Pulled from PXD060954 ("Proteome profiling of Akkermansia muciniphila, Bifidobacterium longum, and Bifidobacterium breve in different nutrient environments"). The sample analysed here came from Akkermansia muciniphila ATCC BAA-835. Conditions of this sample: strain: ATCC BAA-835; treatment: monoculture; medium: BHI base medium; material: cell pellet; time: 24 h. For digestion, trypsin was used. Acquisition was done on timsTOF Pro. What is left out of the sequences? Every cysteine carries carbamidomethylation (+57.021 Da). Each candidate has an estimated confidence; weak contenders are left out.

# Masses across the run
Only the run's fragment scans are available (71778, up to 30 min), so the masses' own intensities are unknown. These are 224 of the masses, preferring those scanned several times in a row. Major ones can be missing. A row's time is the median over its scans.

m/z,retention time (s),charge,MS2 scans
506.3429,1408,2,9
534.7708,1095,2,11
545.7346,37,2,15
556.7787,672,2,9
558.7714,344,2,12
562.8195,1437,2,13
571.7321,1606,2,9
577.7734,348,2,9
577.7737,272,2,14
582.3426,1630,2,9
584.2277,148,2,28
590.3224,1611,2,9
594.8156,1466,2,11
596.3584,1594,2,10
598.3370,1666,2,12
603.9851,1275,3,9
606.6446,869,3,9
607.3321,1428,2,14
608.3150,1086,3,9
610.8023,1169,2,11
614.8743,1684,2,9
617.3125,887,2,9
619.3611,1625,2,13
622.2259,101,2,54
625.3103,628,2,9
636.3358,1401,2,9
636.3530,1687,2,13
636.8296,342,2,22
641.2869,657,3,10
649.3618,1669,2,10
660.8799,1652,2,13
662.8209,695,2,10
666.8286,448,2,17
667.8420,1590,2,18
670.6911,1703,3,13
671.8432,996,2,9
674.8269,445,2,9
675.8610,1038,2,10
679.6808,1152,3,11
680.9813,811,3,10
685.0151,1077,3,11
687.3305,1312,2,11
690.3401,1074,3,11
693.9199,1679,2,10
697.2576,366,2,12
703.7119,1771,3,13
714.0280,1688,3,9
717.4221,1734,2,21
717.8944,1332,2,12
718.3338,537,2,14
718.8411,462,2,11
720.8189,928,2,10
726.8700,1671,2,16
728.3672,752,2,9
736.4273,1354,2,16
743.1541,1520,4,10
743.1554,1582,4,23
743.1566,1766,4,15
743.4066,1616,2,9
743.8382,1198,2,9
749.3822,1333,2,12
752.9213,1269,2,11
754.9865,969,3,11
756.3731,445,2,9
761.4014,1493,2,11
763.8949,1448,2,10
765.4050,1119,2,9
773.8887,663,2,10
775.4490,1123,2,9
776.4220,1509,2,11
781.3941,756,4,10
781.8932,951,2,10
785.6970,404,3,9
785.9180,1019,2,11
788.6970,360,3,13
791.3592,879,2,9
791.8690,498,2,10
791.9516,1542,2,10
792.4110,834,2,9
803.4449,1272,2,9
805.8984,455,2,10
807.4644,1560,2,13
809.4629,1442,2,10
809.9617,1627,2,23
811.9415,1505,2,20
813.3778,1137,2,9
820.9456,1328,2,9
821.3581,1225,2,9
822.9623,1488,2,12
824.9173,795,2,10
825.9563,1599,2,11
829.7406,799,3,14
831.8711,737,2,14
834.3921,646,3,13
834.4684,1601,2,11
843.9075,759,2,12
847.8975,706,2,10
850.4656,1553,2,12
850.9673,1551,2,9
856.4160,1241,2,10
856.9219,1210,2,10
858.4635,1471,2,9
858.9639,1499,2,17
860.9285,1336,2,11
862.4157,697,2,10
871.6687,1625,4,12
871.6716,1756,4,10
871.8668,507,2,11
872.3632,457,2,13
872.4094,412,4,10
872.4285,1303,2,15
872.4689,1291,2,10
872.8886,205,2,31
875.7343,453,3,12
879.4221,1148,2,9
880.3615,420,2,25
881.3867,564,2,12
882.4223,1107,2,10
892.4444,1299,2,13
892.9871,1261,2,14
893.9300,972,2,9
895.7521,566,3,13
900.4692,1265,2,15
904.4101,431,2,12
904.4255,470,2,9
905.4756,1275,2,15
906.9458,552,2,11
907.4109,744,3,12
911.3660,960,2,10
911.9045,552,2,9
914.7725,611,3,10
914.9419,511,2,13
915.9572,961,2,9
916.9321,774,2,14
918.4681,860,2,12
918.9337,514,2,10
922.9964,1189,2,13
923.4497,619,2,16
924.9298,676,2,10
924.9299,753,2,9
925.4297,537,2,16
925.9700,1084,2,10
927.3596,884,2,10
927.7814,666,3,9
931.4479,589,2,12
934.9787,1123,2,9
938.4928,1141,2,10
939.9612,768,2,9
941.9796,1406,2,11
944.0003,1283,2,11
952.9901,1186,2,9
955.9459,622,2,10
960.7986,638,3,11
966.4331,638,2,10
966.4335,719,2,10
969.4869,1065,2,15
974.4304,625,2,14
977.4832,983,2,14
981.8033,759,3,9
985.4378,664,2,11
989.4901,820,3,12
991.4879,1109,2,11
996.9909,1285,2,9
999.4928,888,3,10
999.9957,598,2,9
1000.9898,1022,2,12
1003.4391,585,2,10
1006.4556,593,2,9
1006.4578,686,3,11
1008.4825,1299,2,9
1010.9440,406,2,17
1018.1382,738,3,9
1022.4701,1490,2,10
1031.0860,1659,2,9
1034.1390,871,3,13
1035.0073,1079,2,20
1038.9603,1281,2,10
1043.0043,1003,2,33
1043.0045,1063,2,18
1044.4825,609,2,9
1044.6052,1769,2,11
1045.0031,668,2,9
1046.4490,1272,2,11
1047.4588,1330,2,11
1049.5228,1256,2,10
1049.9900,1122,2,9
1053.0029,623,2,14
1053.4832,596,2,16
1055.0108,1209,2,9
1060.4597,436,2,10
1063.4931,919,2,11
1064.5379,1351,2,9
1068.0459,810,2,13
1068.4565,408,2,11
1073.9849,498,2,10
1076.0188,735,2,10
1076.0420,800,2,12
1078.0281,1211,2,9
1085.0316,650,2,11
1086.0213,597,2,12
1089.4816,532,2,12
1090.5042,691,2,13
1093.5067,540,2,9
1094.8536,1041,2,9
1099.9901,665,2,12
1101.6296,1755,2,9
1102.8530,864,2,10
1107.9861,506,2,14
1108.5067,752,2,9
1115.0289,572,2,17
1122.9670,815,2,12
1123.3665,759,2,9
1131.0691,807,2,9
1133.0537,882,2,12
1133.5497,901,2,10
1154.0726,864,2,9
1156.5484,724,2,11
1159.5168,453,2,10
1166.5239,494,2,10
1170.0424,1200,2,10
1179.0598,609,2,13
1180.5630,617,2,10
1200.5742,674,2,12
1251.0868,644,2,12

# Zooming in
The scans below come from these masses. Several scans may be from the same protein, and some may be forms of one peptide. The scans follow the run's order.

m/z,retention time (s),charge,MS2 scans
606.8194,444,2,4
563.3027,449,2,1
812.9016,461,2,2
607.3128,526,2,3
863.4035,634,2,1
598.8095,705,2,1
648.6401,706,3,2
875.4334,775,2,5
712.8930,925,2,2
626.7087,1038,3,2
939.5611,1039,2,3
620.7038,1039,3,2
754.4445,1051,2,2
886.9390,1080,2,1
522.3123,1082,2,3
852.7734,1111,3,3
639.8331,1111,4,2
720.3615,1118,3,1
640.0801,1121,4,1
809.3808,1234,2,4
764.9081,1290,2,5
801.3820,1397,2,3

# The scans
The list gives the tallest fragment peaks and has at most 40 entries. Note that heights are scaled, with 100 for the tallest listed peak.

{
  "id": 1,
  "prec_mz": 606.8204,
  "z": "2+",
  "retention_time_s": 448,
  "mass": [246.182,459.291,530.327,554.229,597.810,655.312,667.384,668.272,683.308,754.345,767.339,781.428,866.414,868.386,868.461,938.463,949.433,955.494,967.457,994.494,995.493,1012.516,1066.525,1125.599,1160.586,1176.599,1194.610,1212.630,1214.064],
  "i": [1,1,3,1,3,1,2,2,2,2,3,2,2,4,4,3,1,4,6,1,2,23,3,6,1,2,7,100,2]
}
Fragment annotation:
m/z 246.182: y2 +VK
m/z 459.291: y4 +NV
m/z 530.327: y5 +A
m/z 667.384: y6 +H
m/z 781.428: y7 +N
m/z 868.461: y8 +S
m/z 955.494: y9 +S
m/z 1012.516: y10 +G
m/z 1125.599: y11 +L
m/z 683.308: b7
m/z 754.345: b8 +A
m/z 868.386: b9 +N
m/z 967.457: b10 +V
m/z 1066.525: b11 +V
m/z 938.463: y9-NH3
m/z 994.494: y10-H2O
m/z 995.493: y10-NH3
m/z 655.312: a7
m/z 597.810: parent-H2O++
m/z 1212.630: parent
Best match: SLGSSNHANVVK
Certainty: near certain
Protein: Small ribosomal subunit protein uS5 (rpsE, A0A2N8I790)

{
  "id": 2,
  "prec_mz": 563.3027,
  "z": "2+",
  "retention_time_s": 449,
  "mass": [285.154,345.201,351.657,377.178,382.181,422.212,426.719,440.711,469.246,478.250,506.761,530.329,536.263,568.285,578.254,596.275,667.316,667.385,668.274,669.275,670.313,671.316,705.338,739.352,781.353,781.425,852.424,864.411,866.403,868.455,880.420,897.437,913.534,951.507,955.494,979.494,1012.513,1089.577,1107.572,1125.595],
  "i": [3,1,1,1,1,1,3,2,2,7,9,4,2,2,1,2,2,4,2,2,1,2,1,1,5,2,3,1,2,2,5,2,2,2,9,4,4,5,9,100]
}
Compared with scan 1, the neutral mass is about 87.04 Da lighter. The peaks in common include that scan's y5, y6, y7, y8, y9 and y10. Shifted by that mass: scan 1's b7 to 596.275 (b6 here), b8 to 667.316 (b7 here), b9 to 781.353 (b8 here), b10 to 880.420 (b9 here), b11 to 979.494 (b10 here).
Fragment annotation:
m/z 530.329: y5
m/z 667.385: y6 +H
m/z 781.425: y7 +N
m/z 868.455: y8 +S
m/z 955.494: y9 +S
m/z 478.250: y9++
m/z 1012.513: y10 +G
m/z 506.761: y10++
m/z 596.275: b6
m/z 667.316: b7 +A
m/z 781.353: b8 +N
m/z 880.420: b9 +V
m/z 440.711: b9++
m/z 979.494: b10 +V
m/z 469.246: y9-H2O++
m/z 382.181: b8-H2O++
m/z 568.285: a6
m/z 852.424: a9
m/z 1125.595: parent
m/z 285.154: ANV internal
m/z 422.212: HANV internal
Best match: LGSSNHANVVK
Certainty: near certain
Protein: Small ribosomal subunit protein uS5 (rpsE, A0A2N8I790)

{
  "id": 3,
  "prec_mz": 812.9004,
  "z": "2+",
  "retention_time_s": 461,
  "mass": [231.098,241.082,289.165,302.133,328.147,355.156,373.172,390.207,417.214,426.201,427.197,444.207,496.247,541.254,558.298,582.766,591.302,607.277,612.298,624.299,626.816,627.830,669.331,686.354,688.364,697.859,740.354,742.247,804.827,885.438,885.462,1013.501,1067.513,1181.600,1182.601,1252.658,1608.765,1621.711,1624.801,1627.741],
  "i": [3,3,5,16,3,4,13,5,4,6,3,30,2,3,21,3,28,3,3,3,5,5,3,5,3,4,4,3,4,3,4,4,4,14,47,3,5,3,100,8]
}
Fragment annotation:
m/z 289.165: y3 +GGR
m/z 390.207: y4 +T
m/z 558.298: y6 +PA
m/z 686.354: y7 +Q
m/z 885.462: y9 +AQ
m/z 1013.501: y10 +Q
m/z 1181.600: y12 +PA
m/z 591.302: y12++
m/z 1252.658: y13 +A
m/z 626.816: y13++
m/z 697.859: y15++ +AA
m/z 231.098: b2 +TE
m/z 302.133: b3 +A
m/z 373.172: b4 +A
m/z 444.207: b5 +A
m/z 541.254: b6 +P
m/z 612.298: b7 +A
m/z 740.354: b8 +Q
m/z 1067.513: b11 +AQQ
m/z 669.331: y7-NH3
m/z 355.156: b4-H2O
m/z 426.201: b5-H2O
m/z 1624.801: parent
m/z 496.247: PAQAQ internal
Best match: TEAAAPAQAQQPATGGR
Certainty: near certain
Protein: Small ribosomal subunit protein uS5 (rpsE, A0A2N8I790)

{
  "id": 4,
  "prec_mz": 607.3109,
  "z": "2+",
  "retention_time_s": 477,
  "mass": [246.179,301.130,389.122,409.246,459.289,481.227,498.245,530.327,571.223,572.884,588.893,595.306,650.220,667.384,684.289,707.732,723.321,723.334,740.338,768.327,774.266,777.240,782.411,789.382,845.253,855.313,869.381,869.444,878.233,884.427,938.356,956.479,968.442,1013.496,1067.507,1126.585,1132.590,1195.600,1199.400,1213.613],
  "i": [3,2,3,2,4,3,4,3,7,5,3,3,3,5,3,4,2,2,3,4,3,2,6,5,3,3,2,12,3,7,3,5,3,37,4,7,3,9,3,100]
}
Against scan 1, this peptide measures about 0.98 Da heavier. Shared peaks include that scan's y2, y4, y5 and y6. Shifted by that mass: scan 1's b7 to 684.289, b9 to 869.381, b10 to 968.442, b11 to 1067.507, y7 to 782.411.
Fragment annotation:
m/z 246.179: y2 +VK
m/z 459.289: y4 +NV
m/z 530.327: y5 +A
m/z 667.384: y6 +H
m/z 782.411: y7 +N(deam)
m/z 869.444: y8 +S
m/z 956.479: y9 +S
m/z 1013.496: y10 +G
m/z 1126.585: y11 +L
m/z 684.289: b7
m/z 869.381: b9 +AN
m/z 968.442: b10 +V
m/z 1067.507: b11 +V
m/z 498.245: y10-H2O++
m/z 1213.613: parent
Best match: SLGSSN(deam)HANVVK
Certainty: near certain
Protein: Small ribosomal subunit protein uS5 (rpsE, A0A2N8I790)

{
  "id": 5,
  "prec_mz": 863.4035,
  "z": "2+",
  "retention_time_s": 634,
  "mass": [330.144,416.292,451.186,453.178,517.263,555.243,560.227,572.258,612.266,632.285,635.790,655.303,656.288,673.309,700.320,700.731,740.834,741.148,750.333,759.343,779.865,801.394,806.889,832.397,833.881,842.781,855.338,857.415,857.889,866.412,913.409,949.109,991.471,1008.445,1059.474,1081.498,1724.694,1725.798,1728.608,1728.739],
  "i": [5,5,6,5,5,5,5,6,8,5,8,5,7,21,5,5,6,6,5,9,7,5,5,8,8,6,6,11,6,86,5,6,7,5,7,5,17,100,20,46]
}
Fragment annotation: no assignments
Best match: none found

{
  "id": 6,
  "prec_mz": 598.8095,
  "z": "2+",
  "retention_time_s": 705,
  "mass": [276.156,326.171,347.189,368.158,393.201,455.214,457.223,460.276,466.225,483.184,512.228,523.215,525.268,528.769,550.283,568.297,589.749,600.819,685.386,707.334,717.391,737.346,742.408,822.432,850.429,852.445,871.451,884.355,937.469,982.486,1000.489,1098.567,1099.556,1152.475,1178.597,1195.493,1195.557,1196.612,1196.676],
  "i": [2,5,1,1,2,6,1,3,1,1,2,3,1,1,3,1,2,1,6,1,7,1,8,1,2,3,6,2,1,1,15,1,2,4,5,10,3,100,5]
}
Fragment annotation:
m/z 276.156: y2 +EK
m/z 347.189: y3 +A
m/z 460.276: y4 +L
m/z 685.386: y6 +PQ
m/z 742.408: y7 +G
m/z 871.451: y8 +E
m/z 1000.489: y9 +E
m/z 1099.556: y10 +V
m/z 550.283: y10++
m/z 326.171: b3 +PVE
m/z 455.214: b4 +E
m/z 512.228: b5 +G
m/z 737.346: b7 +PQ
m/z 850.429: b8 +L
m/z 982.486: y9-H2O
m/z 822.432: a8
m/z 1196.612: parent
Best match: PVEEGPQLAEK
Certainty: near certain
Protein: Small ribosomal subunit protein uS5 (rpsE, A0A2N8I790)

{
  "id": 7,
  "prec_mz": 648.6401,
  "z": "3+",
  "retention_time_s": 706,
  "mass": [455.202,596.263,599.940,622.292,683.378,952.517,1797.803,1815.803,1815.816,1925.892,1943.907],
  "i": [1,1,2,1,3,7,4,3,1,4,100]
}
Fragment annotation:
m/z 455.202: y8++
m/z 1797.803: b17
m/z 622.292: b6-NH3
m/z 1943.907: parent
Best match: RGPQAEAPVEEGPQLAEK, carrying a calcium ion in place of two protons (+37.947 Da) at an undetermined site
Certainty: long shot
Protein: Small ribosomal subunit protein uS5 (rpsE, A0A2N8I790), if the peptide is right

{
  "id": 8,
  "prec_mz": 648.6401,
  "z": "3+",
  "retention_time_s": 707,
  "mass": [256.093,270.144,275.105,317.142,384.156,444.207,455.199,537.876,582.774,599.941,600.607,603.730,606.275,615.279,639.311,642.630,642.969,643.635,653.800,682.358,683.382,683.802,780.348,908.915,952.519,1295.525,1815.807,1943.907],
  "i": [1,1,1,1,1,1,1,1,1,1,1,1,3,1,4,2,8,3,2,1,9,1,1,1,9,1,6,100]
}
Fragment annotation:
m/z 780.348: y7
m/z 455.199: y8++ +E
m/z 639.311: b6
m/z 642.630: parent-H2O+++
m/z 642.969: parent-NH3+++
m/z 1943.907: parent
Best match: RGPQAEAPVEEGPQLAEK with a calcium ion in place of two protons (+37.947 Da); the site is not settled
Certainty: toss-up
Protein: Small ribosomal subunit protein uS5 (rpsE, A0A2N8I790), if the peptide is right

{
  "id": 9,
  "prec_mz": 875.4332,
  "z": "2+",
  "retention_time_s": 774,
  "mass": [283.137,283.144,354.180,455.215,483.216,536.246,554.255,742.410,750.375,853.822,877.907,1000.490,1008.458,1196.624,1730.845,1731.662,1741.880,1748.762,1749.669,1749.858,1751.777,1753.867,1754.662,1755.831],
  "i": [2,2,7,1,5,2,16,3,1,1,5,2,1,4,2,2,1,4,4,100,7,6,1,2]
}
Compared with scan 6, the neutral mass is about 553.25 Da heavier. Shared peaks include that scan's y7 and y9. Moved by the same mass: that scan's b4 to 1008.458 (b10 here).
Fragment annotation:
m/z 742.410: y7
m/z 1000.490: y9 +EE
m/z 1196.624: y11 +PV
m/z 283.137: b3 +GPQ
m/z 354.180: b4 +A
m/z 483.216: b5 +E
m/z 554.255: b6 +A
m/z 750.375: b8 +PV
m/z 1008.458: b10 +EE
m/z 536.246: b6-H2O
m/z 1749.858: parent
m/z 455.215: PVEE internal
Best match: GPQAEAPVEEGPQLAEK
Certainty: very likely
Protein: Small ribosomal subunit protein uS5 (rpsE, A0A2N8I790)

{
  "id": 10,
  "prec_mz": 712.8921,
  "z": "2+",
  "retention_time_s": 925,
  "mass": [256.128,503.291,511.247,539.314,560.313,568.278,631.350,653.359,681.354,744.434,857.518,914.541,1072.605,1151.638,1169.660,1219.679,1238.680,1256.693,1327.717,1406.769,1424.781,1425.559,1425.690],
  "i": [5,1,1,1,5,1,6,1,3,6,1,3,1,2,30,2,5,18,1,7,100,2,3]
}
Fragment annotation:
m/z 503.291: y4
m/z 560.313: y5 +G
m/z 631.350: y6 +A
m/z 744.434: y7 +I
m/z 857.518: y8 +L
m/z 914.541: y9 +G
m/z 1072.605: y11 +GT
m/z 1169.660: y12 +P
m/z 1256.693: y13 +S
m/z 1327.717: y14 +A
m/z 256.128: b3 +PAS
m/z 511.247: b6 +PGT
m/z 681.354: b8 +GL
m/z 1238.680: y13-H2O
m/z 653.359: a8
m/z 1424.781: parent
m/z 539.314: PGTGLI internal
Best match: PASPGTGLIAGNTIR
Certainty: near certain
Protein: Small ribosomal subunit protein uS5 (rpsE, A0A2N8I790)

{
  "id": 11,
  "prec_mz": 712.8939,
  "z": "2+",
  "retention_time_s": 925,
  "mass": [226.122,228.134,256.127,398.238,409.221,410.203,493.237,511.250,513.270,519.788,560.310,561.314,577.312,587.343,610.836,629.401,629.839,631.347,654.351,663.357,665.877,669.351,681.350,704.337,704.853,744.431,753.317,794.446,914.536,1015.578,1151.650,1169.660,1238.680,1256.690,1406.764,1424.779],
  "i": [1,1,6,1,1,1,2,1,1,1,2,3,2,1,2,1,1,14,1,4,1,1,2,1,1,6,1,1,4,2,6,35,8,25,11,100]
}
The same precursor as scan 10 and at about the same time. Shared peaks include that scan's b6, b8, y5, y6, y7, y9, y12 and y13.
Fragment annotation:
m/z 560.310: y5
m/z 631.347: y6 +A
m/z 744.431: y7 +I
m/z 914.536: y9 +GL
m/z 1015.578: y10 +T
m/z 1169.660: y12 +PG
m/z 1256.690: y13 +S
m/z 256.127: b3 +PAS
m/z 410.203: b5 +PG
m/z 511.250: b6 +T
m/z 681.350: b8 +GL
m/z 794.446: b9 +I
m/z 1151.650: y12-H2O
m/z 1238.680: y13-H2O
m/z 493.237: b6-H2O
m/z 228.134: a3
m/z 1424.779: parent
Best match: PASPGTGLIAGNTIR
Certainty: near certain
Protein: Small ribosomal subunit protein uS5 (rpsE, A0A2N8I790)

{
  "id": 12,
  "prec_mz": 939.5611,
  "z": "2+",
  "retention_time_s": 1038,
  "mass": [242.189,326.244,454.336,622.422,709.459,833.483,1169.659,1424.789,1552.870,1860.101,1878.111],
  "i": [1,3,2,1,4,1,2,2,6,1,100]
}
Fragment annotation:
m/z 1169.659: y12
m/z 1424.789: y15 +PAS
m/z 1552.870: y16 +K
m/z 833.483: y17++ +L
m/z 326.244: b3 +VLL
m/z 454.336: b4 +K
m/z 622.422: b6 +PA
m/z 709.459: b7 +S
m/z 1878.111: parent
Best match: VLLKPASPGTGLIAGNTIR
Certainty: very likely
Protein: Small ribosomal subunit protein uS5 (rpsE, A0A2N8I790)

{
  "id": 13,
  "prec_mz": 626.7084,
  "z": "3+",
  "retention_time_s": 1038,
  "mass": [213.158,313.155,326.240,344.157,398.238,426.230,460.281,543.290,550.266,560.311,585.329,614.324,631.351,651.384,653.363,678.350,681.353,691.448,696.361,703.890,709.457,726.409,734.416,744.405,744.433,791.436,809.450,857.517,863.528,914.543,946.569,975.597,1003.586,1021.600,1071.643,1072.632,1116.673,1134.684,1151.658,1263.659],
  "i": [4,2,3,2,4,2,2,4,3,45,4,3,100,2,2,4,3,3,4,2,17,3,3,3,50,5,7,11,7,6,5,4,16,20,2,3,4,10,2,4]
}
Relative to scan 11, the neutral mass is about 453.33 Da heavier. Recurring here: that scan's y5, y6, y7 and y9. Shifted by that mass: scan 11's b3 to 709.457 (b7 here), b5 to 863.528 (b9 here), b8 to 1134.684 (b12 here).
Fragment annotation:
m/z 560.311: y5
m/z 631.351: y6 +A
m/z 744.433: y7 +I
m/z 857.517: y8 +L
m/z 914.543: y9 +G
m/z 585.329: y12++ +PGT
m/z 213.158: b2 +VL
m/z 326.240: b3 +L
m/z 709.457: b7
m/z 863.528: b9 +PG
m/z 1021.600: b11 +TG
m/z 1134.684: b12 +L
m/z 543.290: y5-NH3
m/z 614.324: y6-NH3
m/z 1151.658: y12-H2O
m/z 703.890: y15-H2O++
m/z 691.448: b7-H2O
m/z 946.569: b10-H2O
m/z 1003.586: b11-H2O
m/z 1116.673: b12-H2O
m/z 651.384: b14-NH3++
m/z 344.157: AGNT internal
m/z 426.230: PGTGL internal
Best match: VLLKPASPGTGLIAGNTIR
Certainty: near certain
Protein: Small ribosomal subunit protein uS5 (rpsE, A0A2N8I790)

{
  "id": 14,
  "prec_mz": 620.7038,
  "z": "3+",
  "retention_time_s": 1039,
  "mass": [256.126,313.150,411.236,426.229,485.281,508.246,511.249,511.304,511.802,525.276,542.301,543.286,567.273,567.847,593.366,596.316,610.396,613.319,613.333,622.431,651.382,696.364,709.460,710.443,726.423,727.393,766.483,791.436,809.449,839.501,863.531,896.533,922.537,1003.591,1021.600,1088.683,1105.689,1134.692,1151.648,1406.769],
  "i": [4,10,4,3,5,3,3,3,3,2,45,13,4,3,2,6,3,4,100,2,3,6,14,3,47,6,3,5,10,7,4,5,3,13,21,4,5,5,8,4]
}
Against scan 13, this peptide measures about 18.01 Da lighter. The peaks in common include that scan's b7, b9, b11 and b12. Moved by the same mass: that scan's y5 to 542.301, y6 to 613.333, y7 to 726.423, y8 to 839.501, y9 to 896.533.
Fragment annotation:
m/z 485.281: y4
m/z 542.301: y5 +G
m/z 613.333: y6 +A
m/z 726.423: y7 +I
m/z 839.501: y8 +L
m/z 896.533: y9 +G
m/z 1151.648: y12 +PGT
m/z 1406.769: y15 +PAS
m/z 622.431: b6
m/z 709.460: b7 +S
m/z 863.531: b9 +PG
m/z 1021.600: b11 +TG
m/z 511.304: b11++
m/z 1134.692: b12 +L
m/z 567.847: b12++
m/z 525.276: y5-NH3
m/z 596.316: y6-NH3
m/z 1003.591: b11-H2O
m/z 651.382: b14-NH3++
m/z 256.126: PAS internal
m/z 313.150: ASPG internal
m/z 511.249: PASPGT internal
m/z 511.802: b11++ isotope
Best match: VLLKPASPGTGLIAGNT(-h2o)IR
Certainty: very likely
Protein: Small ribosomal subunit protein uS5 (rpsE, A0A2N8I790)

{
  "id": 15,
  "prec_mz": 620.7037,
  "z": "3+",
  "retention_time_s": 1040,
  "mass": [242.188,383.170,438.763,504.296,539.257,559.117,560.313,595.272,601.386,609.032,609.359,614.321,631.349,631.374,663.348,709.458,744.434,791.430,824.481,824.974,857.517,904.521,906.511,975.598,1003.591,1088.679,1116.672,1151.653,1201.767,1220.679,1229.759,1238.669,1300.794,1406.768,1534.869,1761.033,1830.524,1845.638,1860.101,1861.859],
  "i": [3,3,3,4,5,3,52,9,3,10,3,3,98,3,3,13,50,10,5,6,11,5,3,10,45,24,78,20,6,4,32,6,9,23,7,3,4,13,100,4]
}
Same precursor as scan 14 and at about the same time. A modification may sit on another residue here, which would move the fragments between the two sites. The peaks in common include that scan's b7, y12 and y15.
Fragment annotation:
m/z 560.313: y5
m/z 631.349: y6 +A
m/z 744.434: y7 +I
m/z 857.517: y8 +L
m/z 1151.653: y12
m/z 1406.768: y15 +PAS
m/z 1534.869: y16 +K
m/z 824.481: y17++ +L
m/z 1761.033: y18 +L
m/z 709.458: b7
m/z 1003.591: b11
m/z 1116.672: b12 +L
m/z 1229.759: b13 +I
m/z 1300.794: b14 +A
m/z 614.321: y6-NH3
m/z 1220.679: y13-H2O
m/z 975.598: a11
m/z 1088.679: a12
m/z 1201.767: a13
m/z 1860.101: parent
m/z 242.188: LK internal
Best match: VLLKPASPGT(-h2o)GLIAGNTIR
Certainty: very likely
Protein: Small ribosomal subunit protein uS5 (rpsE, A0A2N8I790)

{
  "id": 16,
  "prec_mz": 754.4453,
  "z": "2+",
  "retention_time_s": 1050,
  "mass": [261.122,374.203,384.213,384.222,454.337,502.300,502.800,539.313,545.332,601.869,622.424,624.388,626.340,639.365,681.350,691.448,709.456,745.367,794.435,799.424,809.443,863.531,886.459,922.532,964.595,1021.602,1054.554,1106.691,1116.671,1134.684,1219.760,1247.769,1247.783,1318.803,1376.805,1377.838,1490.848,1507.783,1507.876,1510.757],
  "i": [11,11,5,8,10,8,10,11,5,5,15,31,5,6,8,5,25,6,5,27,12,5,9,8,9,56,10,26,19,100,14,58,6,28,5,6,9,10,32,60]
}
Relative to scan 13, this peptide measures about 370.23 Da lighter. Recurring here: scan 13's b7, b9, b11 and b12. Shifted by that mass: scan 13's y6 to 261.122 (y3 here), y7 to 374.203 (y4 here).
Fragment annotation:
m/z 261.122: y3 +AGN
m/z 374.203: y4 +I
m/z 799.424: y9
m/z 886.459: y10 +S
m/z 1054.554: y12 +PA
m/z 454.337: b4
m/z 622.424: b6 +PA
m/z 709.456: b7 +S
m/z 863.531: b9 +PG
m/z 1021.602: b11 +TG
m/z 1134.684: b12 +L
m/z 1247.769: b13 +I
m/z 624.388: b13++
m/z 1318.803: b14 +A
m/z 639.365: y14-H2O++
m/z 691.448: b7-H2O
m/z 502.300: b11-H2O++
m/z 1116.671: b12-H2O
m/z 1106.691: a12
m/z 1507.876: parent
m/z 384.222: KPAS internal
m/z 539.313: PGTGLI internal
Best match: VLLKPASPGTGLIAGN
Certainty: near certain
Protein: Small ribosomal subunit protein uS5 (rpsE, A0A2N8I790)

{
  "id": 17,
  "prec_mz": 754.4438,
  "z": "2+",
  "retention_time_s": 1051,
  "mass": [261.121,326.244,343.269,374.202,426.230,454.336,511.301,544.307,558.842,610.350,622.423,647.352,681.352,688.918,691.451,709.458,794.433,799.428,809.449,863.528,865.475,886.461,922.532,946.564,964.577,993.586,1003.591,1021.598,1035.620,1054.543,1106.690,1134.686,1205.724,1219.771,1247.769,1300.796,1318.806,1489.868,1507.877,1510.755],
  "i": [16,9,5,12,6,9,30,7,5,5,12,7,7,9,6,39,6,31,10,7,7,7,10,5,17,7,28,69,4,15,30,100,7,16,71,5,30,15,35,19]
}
Same precursor as scan 16 and at about the same time. The peaks in common include scan 16's b12, b13, b14, y3, y4, y9, y10 and y12.
Fragment annotation:
m/z 261.121: y3 +AGN
m/z 374.202: y4 +I
m/z 544.307: y6 +GL
m/z 799.428: y9 +PGT
m/z 886.461: y10 +S
m/z 1054.543: y12 +PA
m/z 326.244: b3 +VLL
m/z 454.336: b4 +K
m/z 622.423: b6 +PA
m/z 709.458: b7 +S
m/z 863.528: b9 +PG
m/z 964.577: b10 +T
m/z 1021.598: b11 +G
m/z 511.301: b11++
m/z 1134.686: b12 +L
m/z 1247.769: b13 +I
m/z 1318.806: b14 +A
m/z 691.451: b7-H2O
m/z 946.564: b10-H2O
m/z 1003.591: b11-H2O
m/z 558.842: b12-H2O++
m/z 1300.796: b14-H2O
m/z 1106.690: a12
m/z 1219.771: a13
m/z 1507.877: parent
m/z 426.230: PGTGL internal
Best match: VLLKPASPGTGLIAGN
Certainty: near certain
Protein: Small ribosomal subunit protein uS5 (rpsE, A0A2N8I790)

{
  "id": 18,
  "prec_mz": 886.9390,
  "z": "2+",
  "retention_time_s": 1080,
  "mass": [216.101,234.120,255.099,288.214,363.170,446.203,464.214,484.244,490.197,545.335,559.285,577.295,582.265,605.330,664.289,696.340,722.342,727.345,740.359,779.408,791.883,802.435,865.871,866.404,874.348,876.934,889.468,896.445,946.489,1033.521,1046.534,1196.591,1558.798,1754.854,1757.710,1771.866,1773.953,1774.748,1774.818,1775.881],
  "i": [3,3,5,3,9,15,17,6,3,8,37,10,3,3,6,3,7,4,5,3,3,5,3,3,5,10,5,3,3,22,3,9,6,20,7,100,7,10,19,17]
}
Fragment annotation:
m/z 545.335: y5
m/z 802.435: y7 +EQ
m/z 889.468: y8 +S
m/z 946.489: y9 +G
m/z 1033.521: y10 +S
m/z 1196.591: y11 +Y
m/z 779.408: y14++ +FTI
m/z 216.101: b2 +TN
m/z 363.170: b3 +F
m/z 464.214: b4 +T
m/z 577.295: b5 +I
m/z 740.359: b6 +Y
m/z 446.203: b4-H2O
m/z 559.285: b5-H2O
m/z 722.342: b6-H2O
m/z 866.404: b8-H2O
Best match: TNFTIYSGSEQSGLIR
Certainty: near certain
Protein: DNA 3'-5' helicase (Amuc_0971, B2UQR8)

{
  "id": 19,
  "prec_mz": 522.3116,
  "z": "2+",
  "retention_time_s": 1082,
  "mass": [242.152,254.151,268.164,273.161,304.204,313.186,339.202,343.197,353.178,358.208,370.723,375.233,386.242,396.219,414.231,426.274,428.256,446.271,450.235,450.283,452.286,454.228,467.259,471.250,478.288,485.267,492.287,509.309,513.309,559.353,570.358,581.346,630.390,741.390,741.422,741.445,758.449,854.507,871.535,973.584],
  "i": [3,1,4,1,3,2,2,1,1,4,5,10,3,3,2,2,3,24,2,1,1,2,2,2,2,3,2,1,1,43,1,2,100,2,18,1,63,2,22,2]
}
Fragment annotation:
m/z 375.233: y3 +SLR
m/z 446.271: y4 +A
m/z 559.353: y5 +L
m/z 630.390: y6 +A
m/z 758.449: y7 +Q
m/z 871.535: y8 +L
m/z 414.231: b4
m/z 485.267: b5 +A
m/z 358.208: y3-NH3
m/z 428.256: y4-H2O
m/z 741.422: y7-NH3
m/z 370.723: y7-H2O++
m/z 854.507: y8-NH3
m/z 268.164: b3-H2O
m/z 396.219: b4-H2O
m/z 467.259: b5-H2O
m/z 513.309: parent-H2O++
m/z 313.186: LQA internal
m/z 343.197: TLQ internal
Best match: ATLQALASLR
Certainty: near certain
Protein: Small ribosomal subunit protein uS5 (rpsE, A0A2N8I790)

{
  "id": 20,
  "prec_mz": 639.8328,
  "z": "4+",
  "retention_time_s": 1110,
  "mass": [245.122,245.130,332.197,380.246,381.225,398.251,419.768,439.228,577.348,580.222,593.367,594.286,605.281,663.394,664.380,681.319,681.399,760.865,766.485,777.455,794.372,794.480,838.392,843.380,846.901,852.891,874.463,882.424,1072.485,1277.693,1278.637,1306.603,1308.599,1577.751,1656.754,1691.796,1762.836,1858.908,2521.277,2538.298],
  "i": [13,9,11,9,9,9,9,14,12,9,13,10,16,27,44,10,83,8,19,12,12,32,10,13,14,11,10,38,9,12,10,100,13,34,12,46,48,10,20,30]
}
Fragment annotation:
m/z 594.286: y6
m/z 681.319: y7 +S
m/z 1072.485: y10 +EVY
m/z 605.281: y11++ +H
m/z 1306.603: y12 +P
m/z 760.865: y14++ +TI
m/z 1577.751: y15 +G
m/z 1691.796: y16 +N
m/z 1762.836: y17 +A
m/z 398.251: b3 +QLR
m/z 681.399: b6 +PVS
m/z 794.480: b7 +I
m/z 1858.908: y18-NH3
m/z 380.246: b3-H2O
m/z 381.225: b3-NH3
m/z 577.348: b5-NH3
m/z 663.394: b6-H2O
m/z 664.380: b6-NH3
m/z 332.197: b6-H2O++
m/z 777.455: b7-NH3
Best match: QLRPVSIANGTIPHEVYSEFGGGK
Certainty: very likely
Protein: Small ribosomal subunit protein uS5 (rpsE, A0A2N8I790)

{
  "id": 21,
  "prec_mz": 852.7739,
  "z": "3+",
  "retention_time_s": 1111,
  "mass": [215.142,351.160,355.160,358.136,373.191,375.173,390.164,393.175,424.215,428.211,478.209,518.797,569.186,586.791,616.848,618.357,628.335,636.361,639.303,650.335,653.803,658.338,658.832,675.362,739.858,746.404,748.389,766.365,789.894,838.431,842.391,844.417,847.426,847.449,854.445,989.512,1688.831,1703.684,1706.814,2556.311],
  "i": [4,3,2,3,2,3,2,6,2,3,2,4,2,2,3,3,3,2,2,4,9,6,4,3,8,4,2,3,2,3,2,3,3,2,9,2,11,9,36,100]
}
Fragment annotation:
m/z 653.803: y12++
m/z 518.797: b10++
m/z 616.848: b12-H2O++
m/z 2556.311: parent
Best match: QLRPVSIANGTIPHEVYSEFGGGK
Certainty: toss-up
Protein: Small ribosomal subunit protein uS5 (rpsE, A0A2N8I790), if the peptide is right

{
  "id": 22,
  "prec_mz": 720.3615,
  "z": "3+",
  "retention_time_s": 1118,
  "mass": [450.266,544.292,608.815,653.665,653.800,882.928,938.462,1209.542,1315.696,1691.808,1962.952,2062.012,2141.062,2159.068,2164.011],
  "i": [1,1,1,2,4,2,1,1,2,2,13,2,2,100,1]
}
Fragment annotation:
m/z 1209.542: y11
m/z 653.800: y12++ +P
m/z 1691.808: y16
m/z 938.462: y18++ +IA
m/z 1962.952: y19 +S
m/z 2062.012: y20 +V
m/z 544.292: b11++
m/z 608.815: b12++ +E
m/z 1315.696: b13 +V
m/z 450.266: b5-H2O
m/z 2159.068: parent
Best match: PVSIANGTIPHEVYSEFGGGK
Certainty: very likely
Protein: Small ribosomal subunit protein uS5 (rpsE, A0A2N8I790)

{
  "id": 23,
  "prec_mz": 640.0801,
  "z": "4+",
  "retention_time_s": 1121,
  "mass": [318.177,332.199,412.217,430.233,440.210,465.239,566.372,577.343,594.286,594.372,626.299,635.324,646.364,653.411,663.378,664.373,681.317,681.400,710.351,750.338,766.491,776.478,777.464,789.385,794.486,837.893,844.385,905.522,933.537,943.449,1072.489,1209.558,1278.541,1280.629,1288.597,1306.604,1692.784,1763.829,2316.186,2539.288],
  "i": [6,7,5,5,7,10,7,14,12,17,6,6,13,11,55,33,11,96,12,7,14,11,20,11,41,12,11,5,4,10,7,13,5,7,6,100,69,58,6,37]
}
Against scan 20, this peptide measures about 0.99 Da heavier. The peaks in common include that scan's b6, b7, y6, y7, y10 and y12. Moved by the same mass: that scan's y16 to 1692.784, y17 to 1763.829.
Fragment annotation:
m/z 318.177: y4
m/z 465.239: y5 +F
m/z 594.286: y6 +E
m/z 681.317: y7 +S
m/z 844.385: y8 +Y
m/z 943.449: y9 +V
m/z 1072.489: y10 +E
m/z 1209.558: y11 +H
m/z 1306.604: y12 +P
m/z 710.351: y13++ +I
m/z 789.385: y15++ +GT
m/z 1692.784: y16 +N(deam)
m/z 1763.829: y17 +A
m/z 626.299: y18+++ +I
m/z 2316.186: y22
m/z 594.372: b5
m/z 681.400: b6 +S
m/z 794.486: b7 +I
m/z 1288.597: y12-H2O
m/z 837.893: y16-H2O++
m/z 577.343: b5-NH3
m/z 664.373: b6-NH3
m/z 332.199: b6-H2O++
m/z 776.478: b7-H2O
m/z 777.464: b7-NH3
m/z 566.372: a5
m/z 653.411: a6
m/z 766.491: a7
Best match: QLRPVSIAN(deam)GTIPHEVYSEFGGGK
Certainty: very likely
Protein: Small ribosomal subunit protein uS5 (rpsE, A0A2N8I790)

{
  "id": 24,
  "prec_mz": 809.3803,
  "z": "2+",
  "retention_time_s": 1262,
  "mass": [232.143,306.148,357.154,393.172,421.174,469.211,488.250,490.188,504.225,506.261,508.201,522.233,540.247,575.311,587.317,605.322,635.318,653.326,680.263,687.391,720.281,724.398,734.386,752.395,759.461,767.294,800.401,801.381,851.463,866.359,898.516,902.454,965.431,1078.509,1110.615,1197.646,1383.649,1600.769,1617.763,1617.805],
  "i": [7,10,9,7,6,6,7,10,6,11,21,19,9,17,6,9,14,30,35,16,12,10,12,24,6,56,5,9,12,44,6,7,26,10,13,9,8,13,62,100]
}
Fragment annotation:
m/z 680.263: y6
m/z 767.294: y7 +S
m/z 866.359: y8 +V
m/z 965.431: y9 +V
m/z 1078.509: y10 +L
m/z 1383.649: y13 +FSA
m/z 469.211: b4
m/z 540.247: b5 +A
m/z 653.326: b6 +L
m/z 752.395: b7 +V
m/z 851.463: b8 +V
m/z 522.233: b5-H2O
m/z 635.318: b6-H2O
m/z 734.386: b7-H2O
m/z 724.398: a7
m/z 393.172: SFSA internal
Best match: FSFSALVVSGDM(ox)EGR
Certainty: near certain
Protein: Small ribosomal subunit protein uS5 (rpsE, A0A2N8I790)
Likely interfering peptide: TGFDSPDPLLGTIER, 2+, precursor 809.41. Ions: b5 508.201, y5 575.311, b7 720.281, y10 1110.615, y11 1197.646

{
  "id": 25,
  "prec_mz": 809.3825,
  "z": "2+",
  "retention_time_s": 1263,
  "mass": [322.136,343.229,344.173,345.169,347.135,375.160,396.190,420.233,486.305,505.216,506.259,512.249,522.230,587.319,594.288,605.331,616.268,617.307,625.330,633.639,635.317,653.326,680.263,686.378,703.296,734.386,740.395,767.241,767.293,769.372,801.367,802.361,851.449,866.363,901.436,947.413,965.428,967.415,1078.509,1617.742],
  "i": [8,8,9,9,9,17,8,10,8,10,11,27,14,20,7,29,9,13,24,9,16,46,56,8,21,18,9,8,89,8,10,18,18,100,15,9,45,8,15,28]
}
Same precursor as scan 24 and at about the same time. Recurring here: that scan's b6, y6, y7, y8, y9 and y10.
Fragment annotation:
m/z 680.263: y6
m/z 767.293: y7 +S
m/z 866.363: y8 +V
m/z 965.428: y9 +V
m/z 1078.509: y10 +L
m/z 653.326: b6
m/z 616.268: y6-CH4SO
m/z 703.296: y7-CH4SO
m/z 802.361: y8-CH4SO
m/z 901.436: y9-CH4SO
m/z 947.413: y9-H2O
m/z 522.230: b5-H2O
m/z 635.317: b6-H2O
m/z 734.386: b7-H2O
m/z 625.330: a6
m/z 1617.742: parent
m/z 322.136: SFS internal
Best match: FSFSALVVSGDM(ox)EGR
Certainty: very likely
Protein: Small ribosomal subunit protein uS5 (rpsE, A0A2N8I790)

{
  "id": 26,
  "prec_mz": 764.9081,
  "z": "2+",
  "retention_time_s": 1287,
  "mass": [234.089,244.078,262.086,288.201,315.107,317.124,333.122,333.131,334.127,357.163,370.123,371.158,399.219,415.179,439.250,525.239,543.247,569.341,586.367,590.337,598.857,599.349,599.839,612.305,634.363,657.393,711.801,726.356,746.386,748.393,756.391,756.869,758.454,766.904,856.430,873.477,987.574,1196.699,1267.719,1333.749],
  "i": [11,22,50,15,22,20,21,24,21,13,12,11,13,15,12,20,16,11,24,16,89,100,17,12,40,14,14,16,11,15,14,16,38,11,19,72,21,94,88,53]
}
Fragment annotation:
m/z 288.201: y2 +IR
m/z 586.367: y5 +NAL
m/z 657.393: y6 +A
m/z 758.454: y7 +T
m/z 873.477: y8 +D
m/z 1196.699: y11 +PIL
m/z 598.857: y11++
m/z 1267.719: y12 +A
m/z 634.363: y12++
m/z 262.086: b2 +CT
m/z 333.122: b3 +A
m/z 569.341: y5-NH3
m/z 590.337: y11-NH3++
m/z 244.078: b2-H2O
m/z 315.107: b3-H2O
m/z 525.239: b5-H2O
m/z 234.089: a2
m/z 756.391: parent-NH3++
Best match: CTAPILDTANALIR
Certainty: near certain
Protein: DNA 3'-5' helicase (Amuc_0971, B2UQR8)

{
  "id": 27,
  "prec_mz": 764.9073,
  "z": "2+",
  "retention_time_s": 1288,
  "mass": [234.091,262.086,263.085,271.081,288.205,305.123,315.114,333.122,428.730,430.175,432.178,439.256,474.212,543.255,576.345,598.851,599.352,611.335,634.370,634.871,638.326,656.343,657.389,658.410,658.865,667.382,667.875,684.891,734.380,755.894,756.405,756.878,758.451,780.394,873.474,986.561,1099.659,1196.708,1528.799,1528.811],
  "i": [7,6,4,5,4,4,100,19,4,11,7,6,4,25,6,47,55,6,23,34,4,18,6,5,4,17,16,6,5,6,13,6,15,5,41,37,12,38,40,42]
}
The same precursor as scan 26 and at about the same time. Shared peaks include scan 26's b2, b3, y2, y7, y8, y11, y11++ and y12++.
Fragment annotation:
m/z 288.205: y2 +IR
m/z 758.451: y7
m/z 873.474: y8 +D
m/z 986.561: y9 +L
m/z 1099.659: y10 +I
m/z 1196.708: y11 +P
m/z 598.851: y11++
m/z 634.370: y12++ +A
m/z 684.891: y13++ +T
m/z 262.086: b2 +CT
m/z 333.122: b3 +A
m/z 430.175: b4 +P
m/z 543.255: b5 +I
m/z 656.343: b6 +L
m/z 428.730: y8-NH3++
m/z 315.114: b3-H2O
m/z 638.326: b6-H2O
m/z 234.091: a2
m/z 305.123: a3
m/z 755.894: parent-H2O++
m/z 756.405: parent-NH3++
m/z 1528.811: parent
m/z 439.256: PILD internal
m/z 611.335: PILDTA internal
m/z 599.352: y11++ isotope
m/z 634.871: y12++ isotope
Best match: CTAPILDTANALIR
Certainty: near certain
Protein: DNA 3'-5' helicase (Amuc_0971, B2UQR8)

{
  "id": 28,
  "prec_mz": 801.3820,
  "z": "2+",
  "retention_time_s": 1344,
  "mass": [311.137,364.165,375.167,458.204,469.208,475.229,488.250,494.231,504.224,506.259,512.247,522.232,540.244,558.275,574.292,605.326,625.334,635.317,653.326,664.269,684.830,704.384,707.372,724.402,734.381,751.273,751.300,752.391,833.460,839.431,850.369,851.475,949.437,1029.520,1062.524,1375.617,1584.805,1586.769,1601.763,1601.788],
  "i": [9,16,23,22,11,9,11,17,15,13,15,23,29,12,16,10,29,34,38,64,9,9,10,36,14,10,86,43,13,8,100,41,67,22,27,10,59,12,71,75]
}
Compared with scan 24, the neutral mass is about 16.00 Da lighter. The peaks in common include scan 24's b4, b5, b6 and b7. Moved by the same mass: that scan's y6 to 664.269, y7 to 751.300, y8 to 850.369, y9 to 949.437, y10 to 1062.524.
Fragment annotation:
m/z 664.269: y6
m/z 751.300: y7 +S
m/z 850.369: y8 +V
m/z 949.437: y9 +V
m/z 1062.524: y10 +L
m/z 469.208: b4
m/z 540.244: b5 +A
m/z 653.326: b6 +L
m/z 752.391: b7 +V
m/z 558.275: y11-H2O++
m/z 364.165: b3-H2O
m/z 522.232: b5-H2O
m/z 635.317: b6-H2O
m/z 734.381: b7-H2O
m/z 833.460: b8-H2O
m/z 512.247: a5
m/z 625.334: a6
m/z 724.402: a7
m/z 1601.763: parent
Best match: FSFSALVVSGDMEGR
Certainty: very likely
Protein: Small ribosomal subunit protein uS5 (rpsE, A0A2N8I790)

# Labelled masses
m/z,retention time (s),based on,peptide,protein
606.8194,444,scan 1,SLGSSNHANVVK,rpsE
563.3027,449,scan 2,LGSSNHANVVK,rpsE
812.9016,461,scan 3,TEAAAPAQAQQPATGGR,rpsE
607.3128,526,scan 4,SLGSSN(deam)HANVVK,rpsE
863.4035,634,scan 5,not assigned,-
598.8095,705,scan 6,PVEEGPQLAEK,rpsE
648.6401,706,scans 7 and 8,RGPQAEAPVEEGPQLAEK with a calcium ion in place of two protons (+37.947 Da) (unlocalised) (only a guess),"rpsE, if the peptide is right"
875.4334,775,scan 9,GPQAEAPVEEGPQLAEK,rpsE
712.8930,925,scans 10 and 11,PASPGTGLIAGNTIR,rpsE
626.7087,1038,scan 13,VLLKPASPGTGLIAGNTIR,rpsE
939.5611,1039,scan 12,VLLKPASPGTGLIAGNTIR,rpsE
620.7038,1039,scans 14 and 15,VLLKPASPGTGLIAGNT(-h2o)IR,rpsE
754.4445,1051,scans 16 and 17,VLLKPASPGTGLIAGN,rpsE
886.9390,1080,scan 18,TNFTIYSGSEQSGLIR,DNA 3'-5' helicase (B2UQR8)
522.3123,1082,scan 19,ATLQALASLR,rpsE
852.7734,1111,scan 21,QLRPVSIANGTIPHEVYSEFGGGK (uncertain),"rpsE, if the peptide is right"
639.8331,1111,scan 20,QLRPVSIANGTIPHEVYSEFGGGK,rpsE
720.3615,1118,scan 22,PVSIANGTIPHEVYSEFGGGK,rpsE
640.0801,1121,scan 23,QLRPVSIAN(deam)GTIPHEVYSEFGGGK,rpsE
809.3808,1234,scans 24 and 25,FSFSALVVSGDM(ox)EGR,rpsE
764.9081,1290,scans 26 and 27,CTAPILDTANALIR,DNA 3'-5' helicase (B2UQR8)
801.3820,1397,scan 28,FSFSALVVSGDMEGR,rpsE

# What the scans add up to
- Scans 1, 2, 3, 4, 6, 9, 10, 11, 12, 13, 14, 15, 16, 17, 19, 20, 22, 23, 24, 25 and 28: 12 peptides of Small ribosomal subunit protein uS5 (rpsE, A0A2N8I790). These scans cover residues 12-28, 53-69, 86-100, 125-167 and 182-203 of its 220 residues. Scans 7, 8 and 21 may belong here too.
- Scans 18, 26 and 27: 2 peptides of DNA 3'-5' helicase (Amuc_0971, B2UQR8). These scans cover residues 109-124 and 279-292 of its 668 residues.